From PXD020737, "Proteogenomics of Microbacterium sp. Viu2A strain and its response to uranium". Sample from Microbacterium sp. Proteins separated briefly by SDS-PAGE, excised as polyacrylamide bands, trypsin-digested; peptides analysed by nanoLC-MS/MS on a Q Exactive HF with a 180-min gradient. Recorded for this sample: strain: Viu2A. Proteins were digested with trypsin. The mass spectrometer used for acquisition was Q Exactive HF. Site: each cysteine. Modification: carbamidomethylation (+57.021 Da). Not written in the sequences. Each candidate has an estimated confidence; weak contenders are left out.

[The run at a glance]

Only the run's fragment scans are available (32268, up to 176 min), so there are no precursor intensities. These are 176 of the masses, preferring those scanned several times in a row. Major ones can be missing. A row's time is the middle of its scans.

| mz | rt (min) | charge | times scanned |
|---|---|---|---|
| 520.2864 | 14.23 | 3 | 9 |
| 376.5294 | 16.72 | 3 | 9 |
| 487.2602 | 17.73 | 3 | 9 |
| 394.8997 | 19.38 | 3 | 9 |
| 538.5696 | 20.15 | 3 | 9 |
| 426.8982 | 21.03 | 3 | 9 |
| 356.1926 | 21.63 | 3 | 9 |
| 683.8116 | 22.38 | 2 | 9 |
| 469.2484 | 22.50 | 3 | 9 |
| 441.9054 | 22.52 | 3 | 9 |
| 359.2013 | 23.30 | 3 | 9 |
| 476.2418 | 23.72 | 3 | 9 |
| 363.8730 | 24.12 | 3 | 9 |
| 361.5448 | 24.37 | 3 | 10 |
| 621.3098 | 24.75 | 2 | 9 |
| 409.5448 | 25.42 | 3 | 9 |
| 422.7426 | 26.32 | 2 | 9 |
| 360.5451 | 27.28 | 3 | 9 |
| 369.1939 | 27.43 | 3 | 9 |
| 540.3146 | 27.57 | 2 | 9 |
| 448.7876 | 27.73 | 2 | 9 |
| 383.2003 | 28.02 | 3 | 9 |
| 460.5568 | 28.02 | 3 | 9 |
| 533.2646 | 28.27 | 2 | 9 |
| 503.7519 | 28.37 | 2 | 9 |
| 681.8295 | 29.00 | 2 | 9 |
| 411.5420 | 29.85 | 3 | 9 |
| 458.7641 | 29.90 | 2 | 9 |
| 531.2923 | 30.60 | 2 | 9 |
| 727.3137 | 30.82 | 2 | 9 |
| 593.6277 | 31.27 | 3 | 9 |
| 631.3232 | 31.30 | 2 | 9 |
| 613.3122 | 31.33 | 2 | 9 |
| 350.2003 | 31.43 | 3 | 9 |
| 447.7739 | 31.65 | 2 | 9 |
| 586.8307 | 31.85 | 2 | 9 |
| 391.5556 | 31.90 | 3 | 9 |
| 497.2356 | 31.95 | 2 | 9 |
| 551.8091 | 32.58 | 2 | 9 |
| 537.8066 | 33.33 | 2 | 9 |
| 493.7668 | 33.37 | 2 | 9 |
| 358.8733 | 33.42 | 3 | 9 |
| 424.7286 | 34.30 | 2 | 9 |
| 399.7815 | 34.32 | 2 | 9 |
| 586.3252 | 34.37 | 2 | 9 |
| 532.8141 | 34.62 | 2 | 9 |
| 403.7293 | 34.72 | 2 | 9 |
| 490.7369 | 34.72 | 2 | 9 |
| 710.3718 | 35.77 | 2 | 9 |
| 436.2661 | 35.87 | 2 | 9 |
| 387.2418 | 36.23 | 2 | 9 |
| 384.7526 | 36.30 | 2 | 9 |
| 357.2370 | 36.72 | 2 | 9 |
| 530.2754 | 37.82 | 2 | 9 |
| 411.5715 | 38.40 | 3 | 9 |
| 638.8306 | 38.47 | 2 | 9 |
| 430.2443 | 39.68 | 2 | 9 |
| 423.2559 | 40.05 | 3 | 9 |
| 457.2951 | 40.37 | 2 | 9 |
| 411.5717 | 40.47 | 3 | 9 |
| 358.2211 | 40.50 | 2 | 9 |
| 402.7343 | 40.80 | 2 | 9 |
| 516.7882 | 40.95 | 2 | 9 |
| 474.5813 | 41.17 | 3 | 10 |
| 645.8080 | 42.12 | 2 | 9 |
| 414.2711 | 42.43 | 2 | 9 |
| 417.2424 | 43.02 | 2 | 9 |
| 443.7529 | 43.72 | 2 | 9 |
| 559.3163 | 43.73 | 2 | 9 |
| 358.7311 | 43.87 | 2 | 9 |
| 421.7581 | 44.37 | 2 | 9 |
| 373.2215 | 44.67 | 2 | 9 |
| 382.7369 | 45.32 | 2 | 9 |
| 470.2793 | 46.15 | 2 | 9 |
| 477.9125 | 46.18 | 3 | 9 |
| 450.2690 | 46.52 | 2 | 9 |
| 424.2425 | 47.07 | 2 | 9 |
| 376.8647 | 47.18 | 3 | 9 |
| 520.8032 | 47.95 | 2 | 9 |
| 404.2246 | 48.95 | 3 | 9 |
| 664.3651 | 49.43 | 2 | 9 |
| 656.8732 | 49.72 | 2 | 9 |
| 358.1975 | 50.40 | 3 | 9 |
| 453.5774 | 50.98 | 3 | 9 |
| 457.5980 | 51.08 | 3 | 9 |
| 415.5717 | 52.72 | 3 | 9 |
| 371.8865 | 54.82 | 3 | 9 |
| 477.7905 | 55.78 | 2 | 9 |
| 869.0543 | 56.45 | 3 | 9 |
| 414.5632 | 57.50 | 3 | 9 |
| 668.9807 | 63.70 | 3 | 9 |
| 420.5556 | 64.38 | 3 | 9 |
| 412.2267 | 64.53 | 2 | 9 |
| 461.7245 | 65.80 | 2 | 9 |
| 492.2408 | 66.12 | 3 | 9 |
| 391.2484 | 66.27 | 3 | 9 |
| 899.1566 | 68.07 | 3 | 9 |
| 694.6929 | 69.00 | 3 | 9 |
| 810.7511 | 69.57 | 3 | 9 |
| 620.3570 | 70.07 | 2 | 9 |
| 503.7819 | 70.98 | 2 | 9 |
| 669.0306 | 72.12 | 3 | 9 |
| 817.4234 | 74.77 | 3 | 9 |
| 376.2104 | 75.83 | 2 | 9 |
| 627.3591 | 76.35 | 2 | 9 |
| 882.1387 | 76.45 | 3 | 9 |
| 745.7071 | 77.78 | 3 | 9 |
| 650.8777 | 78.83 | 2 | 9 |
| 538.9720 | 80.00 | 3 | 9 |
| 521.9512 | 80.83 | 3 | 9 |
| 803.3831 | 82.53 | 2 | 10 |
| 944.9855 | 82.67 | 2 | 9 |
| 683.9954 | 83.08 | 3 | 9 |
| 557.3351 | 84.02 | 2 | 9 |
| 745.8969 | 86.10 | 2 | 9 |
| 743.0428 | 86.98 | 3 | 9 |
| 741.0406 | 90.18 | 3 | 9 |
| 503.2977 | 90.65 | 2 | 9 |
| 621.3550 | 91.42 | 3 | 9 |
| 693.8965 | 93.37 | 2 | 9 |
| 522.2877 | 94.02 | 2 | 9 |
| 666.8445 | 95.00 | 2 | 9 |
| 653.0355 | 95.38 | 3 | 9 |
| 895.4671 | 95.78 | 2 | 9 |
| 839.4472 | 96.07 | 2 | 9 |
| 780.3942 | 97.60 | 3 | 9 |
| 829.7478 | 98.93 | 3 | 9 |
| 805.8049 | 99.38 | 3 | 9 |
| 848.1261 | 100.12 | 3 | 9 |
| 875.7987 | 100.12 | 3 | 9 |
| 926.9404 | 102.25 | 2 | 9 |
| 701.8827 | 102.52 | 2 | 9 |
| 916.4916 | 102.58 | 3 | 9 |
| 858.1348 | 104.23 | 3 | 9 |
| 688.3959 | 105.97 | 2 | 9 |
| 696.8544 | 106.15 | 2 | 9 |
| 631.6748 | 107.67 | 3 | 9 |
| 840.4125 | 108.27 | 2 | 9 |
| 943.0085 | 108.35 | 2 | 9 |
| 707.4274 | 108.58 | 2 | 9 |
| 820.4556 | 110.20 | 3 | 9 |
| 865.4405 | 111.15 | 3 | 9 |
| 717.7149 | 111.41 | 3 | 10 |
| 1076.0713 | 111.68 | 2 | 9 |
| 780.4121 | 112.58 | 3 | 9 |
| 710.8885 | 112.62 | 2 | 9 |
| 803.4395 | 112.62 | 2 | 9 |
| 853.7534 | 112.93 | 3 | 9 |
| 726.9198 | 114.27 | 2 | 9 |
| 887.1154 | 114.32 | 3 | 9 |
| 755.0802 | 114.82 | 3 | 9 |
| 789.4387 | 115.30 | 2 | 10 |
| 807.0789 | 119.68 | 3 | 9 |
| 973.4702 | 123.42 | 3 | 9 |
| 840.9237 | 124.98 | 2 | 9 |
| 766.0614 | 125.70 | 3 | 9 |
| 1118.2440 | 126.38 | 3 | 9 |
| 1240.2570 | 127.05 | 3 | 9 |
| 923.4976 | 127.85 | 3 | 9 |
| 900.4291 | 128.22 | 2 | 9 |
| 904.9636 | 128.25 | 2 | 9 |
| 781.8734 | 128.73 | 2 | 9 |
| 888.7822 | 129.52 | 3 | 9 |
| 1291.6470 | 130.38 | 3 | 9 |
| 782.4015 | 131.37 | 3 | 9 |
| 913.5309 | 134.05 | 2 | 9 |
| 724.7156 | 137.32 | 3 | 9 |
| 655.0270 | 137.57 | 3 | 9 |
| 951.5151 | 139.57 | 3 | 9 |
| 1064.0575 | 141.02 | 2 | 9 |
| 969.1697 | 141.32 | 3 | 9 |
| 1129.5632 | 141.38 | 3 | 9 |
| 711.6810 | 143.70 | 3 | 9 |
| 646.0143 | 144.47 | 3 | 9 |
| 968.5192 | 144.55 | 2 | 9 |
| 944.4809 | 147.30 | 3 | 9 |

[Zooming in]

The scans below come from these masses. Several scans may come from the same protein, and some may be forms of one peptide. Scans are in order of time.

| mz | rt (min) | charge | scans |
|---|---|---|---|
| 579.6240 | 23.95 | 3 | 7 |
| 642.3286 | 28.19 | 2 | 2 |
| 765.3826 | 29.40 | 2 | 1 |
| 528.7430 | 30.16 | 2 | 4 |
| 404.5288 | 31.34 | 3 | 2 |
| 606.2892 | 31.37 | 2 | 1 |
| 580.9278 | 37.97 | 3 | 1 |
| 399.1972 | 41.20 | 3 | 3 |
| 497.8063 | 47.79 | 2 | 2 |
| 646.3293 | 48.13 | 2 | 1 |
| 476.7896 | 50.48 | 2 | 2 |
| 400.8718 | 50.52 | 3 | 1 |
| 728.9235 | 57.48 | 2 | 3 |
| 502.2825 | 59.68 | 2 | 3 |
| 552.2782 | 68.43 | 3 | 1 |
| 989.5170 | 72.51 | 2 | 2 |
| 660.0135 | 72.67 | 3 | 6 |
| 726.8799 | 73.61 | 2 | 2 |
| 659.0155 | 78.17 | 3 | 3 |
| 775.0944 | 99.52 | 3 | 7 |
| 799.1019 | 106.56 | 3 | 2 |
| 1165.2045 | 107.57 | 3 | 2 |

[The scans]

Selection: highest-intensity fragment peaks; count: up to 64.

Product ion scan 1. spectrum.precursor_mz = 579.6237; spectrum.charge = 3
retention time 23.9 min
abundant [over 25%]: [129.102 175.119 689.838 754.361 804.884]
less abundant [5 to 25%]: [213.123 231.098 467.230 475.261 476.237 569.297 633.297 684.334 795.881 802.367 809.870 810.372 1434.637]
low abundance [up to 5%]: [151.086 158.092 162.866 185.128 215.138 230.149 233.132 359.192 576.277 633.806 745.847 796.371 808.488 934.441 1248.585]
Marked peaks: 175.119 = y(1) +R, 467.230 = y(3) +YE, 476.237 = y(7)++, 576.277 = y(9)++ +AE, 633.297 = y(10)++ +N, 689.838 = y(11)++ +L, 754.361 = y(12)++ +E, 804.884 = y(13)++ +T, 230.149 = b(2) +KT, 359.192 = b(3) +E, 158.092 = y(1)-NH3, 934.441 = y(7)-NH3, 745.847 = y(12)-NH3++, 795.881 = y(13)-H2O++, 796.371 = y(13)-NH3++, 213.123 = b(2)-NH3, 569.297 = b(5)-NH3, 231.098 = TE internal
Sequences that fit:
1. KTELNAEAQREYER (confident)

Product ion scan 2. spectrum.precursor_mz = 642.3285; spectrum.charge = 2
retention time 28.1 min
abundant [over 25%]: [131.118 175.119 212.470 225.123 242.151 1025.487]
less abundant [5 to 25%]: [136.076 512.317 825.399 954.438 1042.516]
Marked peaks: 175.119 = y(1) +R, 1042.516 = y(8), 242.151 = b(2) +LQ, 825.399 = y(6)-NH3, 954.438 = y(7)-NH3, 1025.487 = y(8)-NH3, 225.123 = b(2)-NH3, 136.076 = imm(Y)
Sequences that fit:
1. LQAEYANYRR (tentative)

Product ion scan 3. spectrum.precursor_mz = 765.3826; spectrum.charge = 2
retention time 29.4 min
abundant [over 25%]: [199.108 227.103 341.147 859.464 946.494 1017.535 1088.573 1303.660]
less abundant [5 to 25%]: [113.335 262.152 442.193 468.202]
Marked peaks: 262.152 = y(2) +SR, 859.464 = y(8), 946.494 = y(9) +S, 1017.535 = y(10) +A, 1088.573 = y(11) +A, 1303.660 = y(13) +NT, 227.103 = b(2) +PE, 341.147 = b(3) +N, 442.193 = b(4) +T, 199.108 = a(2)
Sequences that fit:
1. PENTAASPASQTLSR (confident)

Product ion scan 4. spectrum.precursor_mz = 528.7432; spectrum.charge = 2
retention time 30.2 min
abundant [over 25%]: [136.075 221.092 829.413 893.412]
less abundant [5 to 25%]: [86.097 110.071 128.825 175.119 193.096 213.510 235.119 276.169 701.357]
Marked peaks: 175.119 = y(1) +R, 276.169 = y(2) +T, 893.412 = y(8), 221.092 = b(2) +YG, 701.357 = y(6)-CH4SO, 829.413 = y(8)-CH4SO, 193.096 = a(2), 86.097 = imm(L/I), 136.075 = imm(Y)
Sequences that fit:
1. YGADNM[+15.9949]ITR (confident)

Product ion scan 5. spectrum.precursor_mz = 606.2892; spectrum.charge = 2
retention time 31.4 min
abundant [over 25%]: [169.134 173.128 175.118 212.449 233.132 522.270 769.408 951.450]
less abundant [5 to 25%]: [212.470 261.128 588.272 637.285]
Marked peaks: 175.118 = y(1) +R, 522.270 = y(4) +FAE, 637.285 = y(5) +D, 951.450 = y(8) +GEK, 261.128 = b(2) +M[+15.9949]L, 233.132 = a(2)
Sequences that fit:
1. M[+15.9949]LGEKDFAER (fairly confident)

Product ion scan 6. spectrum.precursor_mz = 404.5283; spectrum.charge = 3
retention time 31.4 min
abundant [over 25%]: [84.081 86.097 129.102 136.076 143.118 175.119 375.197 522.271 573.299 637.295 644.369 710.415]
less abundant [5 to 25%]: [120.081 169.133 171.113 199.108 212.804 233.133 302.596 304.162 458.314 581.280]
The same neutral mass as scan 5, at another charge and at about the same time. The peaks in common include that scan's y(1), y(4) and y(5).
Marked peaks: 175.119 = y(1) +R, 304.162 = y(2) +E, 375.197 = y(3) +A, 522.271 = y(4) +F, 637.295 = y(5) +D, 233.133 = a(2), 84.081 = imm(K-NH3), 86.097 = imm(L/I), 120.081 = imm(F)
Sequences that fit:
1. M[+15.9949]LGEKDFAER (confident)

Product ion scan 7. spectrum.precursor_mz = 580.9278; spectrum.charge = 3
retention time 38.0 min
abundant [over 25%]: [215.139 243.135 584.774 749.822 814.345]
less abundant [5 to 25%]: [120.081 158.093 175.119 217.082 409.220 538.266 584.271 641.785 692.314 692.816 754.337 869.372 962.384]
Marked peaks: 175.119 = y(1) +R, 409.220 = y(3) +SF, 538.266 = y(4) +E, 754.337 = y(6) +SE, 869.372 = y(7) +D, 584.271 = y(10)++ +AAR, 641.785 = y(11)++ +D, 692.314 = y(12)++ +T, 749.822 = y(13)++ +D, 814.345 = y(14)++ +E, 243.135 = b(2) +IE, 158.093 = y(1)-NH3, 215.139 = a(2), 217.082 = DT internal, 120.081 = imm(F), 692.816 = y(12)++ isotope
Sequences that fit:
1. IEDTDAARDSEESFR (confident)

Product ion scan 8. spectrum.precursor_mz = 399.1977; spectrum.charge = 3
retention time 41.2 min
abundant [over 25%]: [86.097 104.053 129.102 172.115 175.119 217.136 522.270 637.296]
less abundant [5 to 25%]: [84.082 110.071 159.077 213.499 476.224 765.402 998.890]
Against scan 6, the neutral mass is about 15.99 Da lighter. Recurring here: that scan's y(1), y(4) and y(5).
Marked peaks: 175.119 = y(1) +R, 522.270 = y(4) +FAE, 637.296 = y(5) +D, 765.402 = y(6) +K, 217.136 = a(2), 84.082 = imm(K-NH3), 86.097 = imm(L/I), 104.053 = imm(M)
Sequences that fit:
1. MLGEKDFAER (confident)

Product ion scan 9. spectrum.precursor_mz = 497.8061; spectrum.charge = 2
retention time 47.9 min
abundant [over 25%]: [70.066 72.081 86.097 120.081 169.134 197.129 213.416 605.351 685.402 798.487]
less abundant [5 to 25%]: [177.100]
Marked peaks: 685.402 = y(6), 798.487 = y(7) +I, 197.129 = b(2) +PV, 169.134 = a(2), 70.066 = imm(P), 72.081 = imm(V), 86.097 = imm(L/I)
Sequences that fit:
1. PVIAQPTLR (fairly confident)

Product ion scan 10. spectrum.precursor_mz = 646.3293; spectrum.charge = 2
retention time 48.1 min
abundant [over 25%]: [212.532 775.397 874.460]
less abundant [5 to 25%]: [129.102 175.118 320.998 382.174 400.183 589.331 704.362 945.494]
Marked peaks: 175.118 = y(1) +R, 589.331 = y(5), 704.362 = y(6) +D, 775.397 = y(7) +A, 874.460 = y(8) +V, 945.494 = y(9) +A, 400.183 = b(5)-H2O
Sequences that fit:
1. SGTTAVADVVTDR (confident)

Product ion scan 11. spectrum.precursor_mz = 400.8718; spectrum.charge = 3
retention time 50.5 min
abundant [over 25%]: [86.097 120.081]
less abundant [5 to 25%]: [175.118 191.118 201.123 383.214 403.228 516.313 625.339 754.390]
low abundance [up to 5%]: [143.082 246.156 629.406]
Marked peaks: 175.118 = y(1) +R, 246.156 = y(2) +A, 383.214 = y(3) +H, 625.339 = y(5) +LE, 754.390 = y(6) +E, 191.118 = a(2), 86.097 = imm(L/I), 120.081 = imm(F)
Sequences that fit:
1. FADLELEHAR (confident)

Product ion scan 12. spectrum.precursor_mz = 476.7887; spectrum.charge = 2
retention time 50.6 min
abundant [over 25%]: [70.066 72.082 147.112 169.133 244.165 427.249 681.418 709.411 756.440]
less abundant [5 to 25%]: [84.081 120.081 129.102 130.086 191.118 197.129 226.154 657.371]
Marked peaks: 147.112 = y(1) +K, 244.165 = y(2) +P, 756.440 = y(6), 427.249 = y(7)++ +P, 197.129 = b(2) +VP, 709.411 = b(6), 129.102 = y(1)-H2O, 130.086 = y(1)-NH3, 226.154 = y(2)-H2O, 169.133 = a(2), 70.066 = imm(P), 72.082 = imm(V), 84.081 = imm(K-NH3)
Sequences that fit:
1. VPERRAPK (confident)

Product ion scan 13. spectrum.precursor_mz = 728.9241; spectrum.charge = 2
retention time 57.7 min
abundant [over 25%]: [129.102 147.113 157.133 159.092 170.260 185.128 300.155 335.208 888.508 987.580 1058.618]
Marked peaks: 147.113 = y(1) +K, 888.508 = y(9), 987.580 = y(10) +V, 1058.618 = y(11) +A, 185.128 = b(2) +AI, 300.155 = b(3) +D, 129.102 = y(1)-H2O, 157.133 = a(2)
Sequences that fit:
1. AIDVAVKDATLAAAK (fairly confident)

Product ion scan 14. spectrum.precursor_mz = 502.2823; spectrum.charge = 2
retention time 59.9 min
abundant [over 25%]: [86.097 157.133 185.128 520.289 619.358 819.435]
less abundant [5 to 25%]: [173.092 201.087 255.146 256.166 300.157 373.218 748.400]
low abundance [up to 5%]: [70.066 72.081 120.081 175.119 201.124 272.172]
Marked peaks: 175.119 = y(1) +R, 272.172 = y(2) +P, 373.218 = y(3) +T, 520.289 = y(4) +F, 619.358 = y(5) +V, 748.400 = y(6) +E, 819.435 = y(7) +A, 185.128 = b(2) +AI, 256.166 = b(3) +A, 255.146 = y(2)-NH3, 157.133 = a(2), 173.092 = AE-CO internal, 201.087 = AE internal, 300.157 = AEV internal, 70.066 = imm(P), 72.081 = imm(V), 86.097 = imm(L/I), 120.081 = imm(F)
Sequences that fit:
1. AIAEVFTPR (confident)

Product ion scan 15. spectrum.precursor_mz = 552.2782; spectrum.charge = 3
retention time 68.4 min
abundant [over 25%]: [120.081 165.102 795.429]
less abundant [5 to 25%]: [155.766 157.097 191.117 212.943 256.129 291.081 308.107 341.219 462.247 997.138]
Marked peaks: 462.247 = y(4), 795.429 = y(7) +PHV, 308.107 = b(2) +FC, 157.097 = VG internal, 256.129 = PTG internal, 120.081 = imm(F)
Sequences that fit:
1. FCPSPTGLPHVGMVR (tentative)

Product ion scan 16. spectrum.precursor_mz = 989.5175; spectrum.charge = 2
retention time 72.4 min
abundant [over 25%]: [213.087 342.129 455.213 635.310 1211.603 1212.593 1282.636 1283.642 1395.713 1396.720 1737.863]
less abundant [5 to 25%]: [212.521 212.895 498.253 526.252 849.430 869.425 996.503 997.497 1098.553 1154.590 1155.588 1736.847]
Marked peaks: 635.310 = y(6), 849.430 = y(8) +TL, 996.503 = y(9) +F, 1154.590 = y(11) +GT, 1211.603 = y(12) +G, 1282.636 = y(13) +A, 1395.713 = y(14) +L, 1736.847 = y(17) +PDE, 342.129 = PDE internal, 455.213 = PDEL internal, 526.252 = PDELA internal, 1396.720 = y(14) isotope
Sequences that fit:
1. LKPDELAGGTFTLTNTGSR (fairly confident)

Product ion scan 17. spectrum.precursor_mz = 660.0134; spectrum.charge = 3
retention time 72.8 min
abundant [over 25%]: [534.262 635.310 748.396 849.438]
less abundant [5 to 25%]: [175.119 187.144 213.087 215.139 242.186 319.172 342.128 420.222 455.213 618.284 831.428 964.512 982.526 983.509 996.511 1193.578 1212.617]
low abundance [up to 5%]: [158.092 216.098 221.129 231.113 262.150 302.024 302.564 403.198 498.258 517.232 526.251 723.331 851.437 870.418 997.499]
The same neutral mass as scan 16, in a different charge state and at about the same time. Recurring here: that scan's y(6), y(8) and y(9).
Marked peaks: 175.119 = y(1) +R, 262.150 = y(2) +S, 319.172 = y(3) +G, 420.222 = y(4) +T, 534.262 = y(5) +N, 635.310 = y(6) +T, 748.396 = y(7) +L, 849.438 = y(8) +T, 996.511 = y(9) +F, 242.186 = b(2) +LK, 982.526 = b(10), 158.092 = y(1)-NH3, 517.232 = y(5)-NH3, 618.284 = y(6)-NH3, 831.428 = y(8)-H2O, 964.512 = b(10)-H2O, 1212.617 = b(12)-H2O, 187.144 = TL-CO internal, 213.087 = PD internal, 215.139 = TL internal, 216.098 = TN internal, 342.128 = PDE internal, 455.213 = PDEL internal, 526.251 = PDELA internal
Sequences that fit:
1. LKPDELAGGTFTLTNTGSR (confident)

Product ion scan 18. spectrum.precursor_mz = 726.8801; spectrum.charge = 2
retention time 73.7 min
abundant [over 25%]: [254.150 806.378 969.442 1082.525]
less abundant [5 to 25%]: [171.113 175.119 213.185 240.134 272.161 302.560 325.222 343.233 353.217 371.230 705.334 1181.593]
Marked peaks: 175.119 = y(1) +R, 705.334 = y(6), 806.378 = y(7) +T, 969.442 = y(8) +Y, 1082.525 = y(9) +L, 1181.593 = y(10) +V, 171.113 = b(2) +LG, 272.161 = b(3) +T, 371.230 = b(4) +V, 254.150 = b(3)-H2O, 353.217 = b(4)-H2O, 343.233 = a(4)
Sequences that fit:
1. LGTVLYTCAEGLR (confident)

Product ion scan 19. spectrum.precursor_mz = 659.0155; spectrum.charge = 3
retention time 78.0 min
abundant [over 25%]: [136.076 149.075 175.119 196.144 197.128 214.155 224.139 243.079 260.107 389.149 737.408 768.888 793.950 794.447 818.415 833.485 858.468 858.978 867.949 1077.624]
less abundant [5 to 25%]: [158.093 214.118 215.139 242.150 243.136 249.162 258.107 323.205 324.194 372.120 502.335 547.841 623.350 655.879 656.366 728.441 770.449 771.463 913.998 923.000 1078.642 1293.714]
Marked peaks: 175.119 = y(1) +R, 502.335 = y(4) +LIT, 547.841 = y(9)++, 655.879 = y(11)++ +SE, 737.408 = y(12)++ +Y, 793.950 = y(13)++ +L, 858.468 = y(14)++ +E, 260.107 = b(2) +MQ, 389.149 = b(3) +E, 158.093 = y(1)-NH3, 1293.714 = y(11)-NH3, 243.079 = b(2)-NH3, 372.120 = b(3)-NH3, 197.128 = IT-H2O internal, 215.139 = IT internal, 243.136 = EL internal, 258.107 = QE internal, 136.076 = imm(Y), 794.447 = y(13)++ isotope
Sequences that fit:
1. MQELYSEPIRPELITR (confident)

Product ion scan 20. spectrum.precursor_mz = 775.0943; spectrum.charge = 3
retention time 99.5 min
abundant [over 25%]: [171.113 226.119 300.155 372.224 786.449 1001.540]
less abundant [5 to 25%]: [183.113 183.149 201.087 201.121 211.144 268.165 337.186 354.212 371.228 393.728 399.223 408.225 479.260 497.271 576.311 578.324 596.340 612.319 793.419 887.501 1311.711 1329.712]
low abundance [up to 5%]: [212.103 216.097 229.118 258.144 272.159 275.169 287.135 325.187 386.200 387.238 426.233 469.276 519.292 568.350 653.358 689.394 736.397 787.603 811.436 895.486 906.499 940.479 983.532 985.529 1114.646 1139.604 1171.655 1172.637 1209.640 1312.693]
Marked peaks: 275.169 = y(2) +QK, 372.224 = y(3) +P, 519.292 = y(4) +F, 576.311 = y(5) +G, 689.394 = y(6) +L, 786.449 = y(7) +P, 393.728 = y(7)++, 887.501 = y(8) +T, 1001.540 = y(9) +N, 1171.655 = y(11) +GI, 1329.712 = y(13) +GT, 171.113 = b(2) +VA, 300.155 = b(3) +E, 399.223 = b(4) +V, 895.486 = b(10), 1209.640 = b(14), 258.144 = y(2)-NH3, 354.212 = y(3)-H2O, 983.532 = y(9)-H2O, 1311.711 = y(13)-H2O, 1312.693 = y(13)-NH3, 272.159 = a(3), 371.228 = a(4), 183.149 = PL-CO internal, 201.087 = AE internal, 201.121 = EV-CO internal, 211.144 = PL internal, 216.097 = NT internal, 226.119 = PQ internal, 229.118 = EV internal, 268.165 = PLG internal, 287.135 = GGTA internal, 325.187 = PLGG internal, 386.200 = TGIN internal, 426.233 = INTP internal, 497.271 = PLGGTA internal
Sequences that fit:
1. VAEVPLGGTAVGTGINTPLGFPQK (confident)

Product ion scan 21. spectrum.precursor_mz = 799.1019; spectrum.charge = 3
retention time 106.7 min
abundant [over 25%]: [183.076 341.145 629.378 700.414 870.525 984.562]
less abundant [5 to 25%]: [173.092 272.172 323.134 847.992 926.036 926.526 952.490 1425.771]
Marked peaks: 272.172 = y(2) +PR, 629.378 = y(5) +PLF, 700.414 = y(6) +A, 870.525 = y(8) +GL, 984.562 = y(9) +N, 1425.771 = y(14), 847.992 = y(16)++ +LR, 926.036 = y(18)++ +GV, 183.076 = b(2)-H2O, 341.145 = b(4)-H2O, 173.092 = a(2)
Sequences that fit:
1. EAGTWGVLRPGTSVNGLAPLFPR (fairly confident)

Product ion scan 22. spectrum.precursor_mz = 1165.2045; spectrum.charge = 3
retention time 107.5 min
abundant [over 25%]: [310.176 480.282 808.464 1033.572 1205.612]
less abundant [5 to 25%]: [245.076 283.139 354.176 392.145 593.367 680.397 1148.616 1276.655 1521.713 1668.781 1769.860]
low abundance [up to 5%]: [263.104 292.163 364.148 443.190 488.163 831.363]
Marked peaks: 310.176 = y(2) +YK, 480.282 = y(4) +GI, 593.367 = y(5) +I, 680.397 = y(6) +S, 808.464 = y(8) +GA, 1033.572 = y(10) +PQ, 1205.612 = y(12) +GD, 1276.655 = y(13) +A, 245.076 = DE internal, 263.104 = FD internal, 283.139 = PQG internal, 354.176 = PQGA internal, 364.148 = TFD internal, 392.145 = FDE internal
Sequences that fit:
1. IINDGGVADYDGYSGDITFDEAGDPQGASIGIYK (fairly confident)

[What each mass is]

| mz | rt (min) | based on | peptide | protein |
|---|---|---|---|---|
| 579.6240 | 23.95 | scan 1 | KTELNAEAQREYER | ABC transporter (A0ACD4B4M3) |
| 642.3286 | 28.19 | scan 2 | LQAEYANYRR (uncertain) | grpE, if the peptide is right |
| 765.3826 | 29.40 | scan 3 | PENTAASPASQTLSR | IclR family transcriptional regulator (A0ACD4B9I3) |
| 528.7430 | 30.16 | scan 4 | YGADNM[+15.9949]ITR | ABC transporter substrate-binding protein (A0AAJ5VCV5) |
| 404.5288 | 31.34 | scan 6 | M[+15.9949]LGEKDFAER | gltX |
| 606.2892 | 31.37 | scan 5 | M[+15.9949]LGEKDFAER | gltX |
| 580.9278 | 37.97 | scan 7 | IEDTDAARDSEESFR | gltX |
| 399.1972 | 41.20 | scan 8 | MLGEKDFAER | gltX |
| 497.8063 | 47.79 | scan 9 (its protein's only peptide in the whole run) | PVIAQPTLR | PucR family transcriptional regulator (A0AAD3ZYY0) (rests on one peptide) |
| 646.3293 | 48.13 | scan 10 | SGTTAVADVVTDR | Amidohydrolase family protein (A0AAJ6AQK0) |
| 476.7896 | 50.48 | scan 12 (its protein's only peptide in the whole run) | VPERRAPK | Transposase for insertion sequence element IS21-like C-terminal domain-containing protein (A0A4Y4BCZ8) (rests on one peptide) |
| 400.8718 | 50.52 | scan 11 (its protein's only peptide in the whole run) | FADLELEHAR | Amidohydrolase family protein (A0AAJ5VAF3) (rests on one peptide) |
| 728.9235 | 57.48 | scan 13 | AIDVAVKDATLAAAK | BMP family ABC transporter substrate-binding protein (A0ACD4B9L2) |
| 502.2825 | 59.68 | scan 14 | AIAEVFTPR | pckG |
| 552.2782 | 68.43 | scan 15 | FCPSPTGLPHVGMVR (uncertain) | gltX, if the peptide is right |
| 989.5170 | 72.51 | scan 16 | LKPDELAGGTFTLTNTGSR | Dihydrolipoamide acetyltransferase component of pyruvate dehydrogenase complex (A0A4Y4BAF7) |
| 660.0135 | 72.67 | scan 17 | LKPDELAGGTFTLTNTGSR | Dihydrolipoamide acetyltransferase component of pyruvate dehydrogenase complex (A0A4Y4BAF7) |
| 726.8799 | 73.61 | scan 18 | LGTVLYTCAEGLR | metG |
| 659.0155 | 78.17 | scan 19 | MQELYSEPIRPELITR | GuaB3 family IMP dehydrogenase-related protein (A0ACD4BCW0) |
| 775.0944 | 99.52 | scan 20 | VAEVPLGGTAVGTGINTPLGFPQK | fumC |
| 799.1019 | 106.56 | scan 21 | EAGTWGVLRPGTSVNGLAPLFPR | metG |
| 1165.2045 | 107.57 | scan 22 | IINDGGVADYDGYSGDITFDEAGDPQGASIGIYK | ABC transporter substrate-binding protein (A0AAJ5VCV5) |

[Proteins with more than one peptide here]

- Scans 4 and 22: 2 peptides of ABC transporter substrate-binding protein (PWF71_04510, A0AAJ5VCV5, Microbacterium maritypicum). These scans cover residues 374-416 of its 418 residues.
- Scans 5, 6, 7 and 8: 2 peptides of Glutamate--tRNA ligase (gltX, A0A4Y4B246, Microbacterium maritypicum). These scans cover residues 54-68 and 344-353 of its 501 residues. Scan 15 may belong here too.
- Scans 18 and 21: 2 peptides of Methionine--tRNA ligase (metG, A0AAD3X567, Microbacterium maritypicum). These scans cover residues 454-466 and 503-525 of its 530 residues.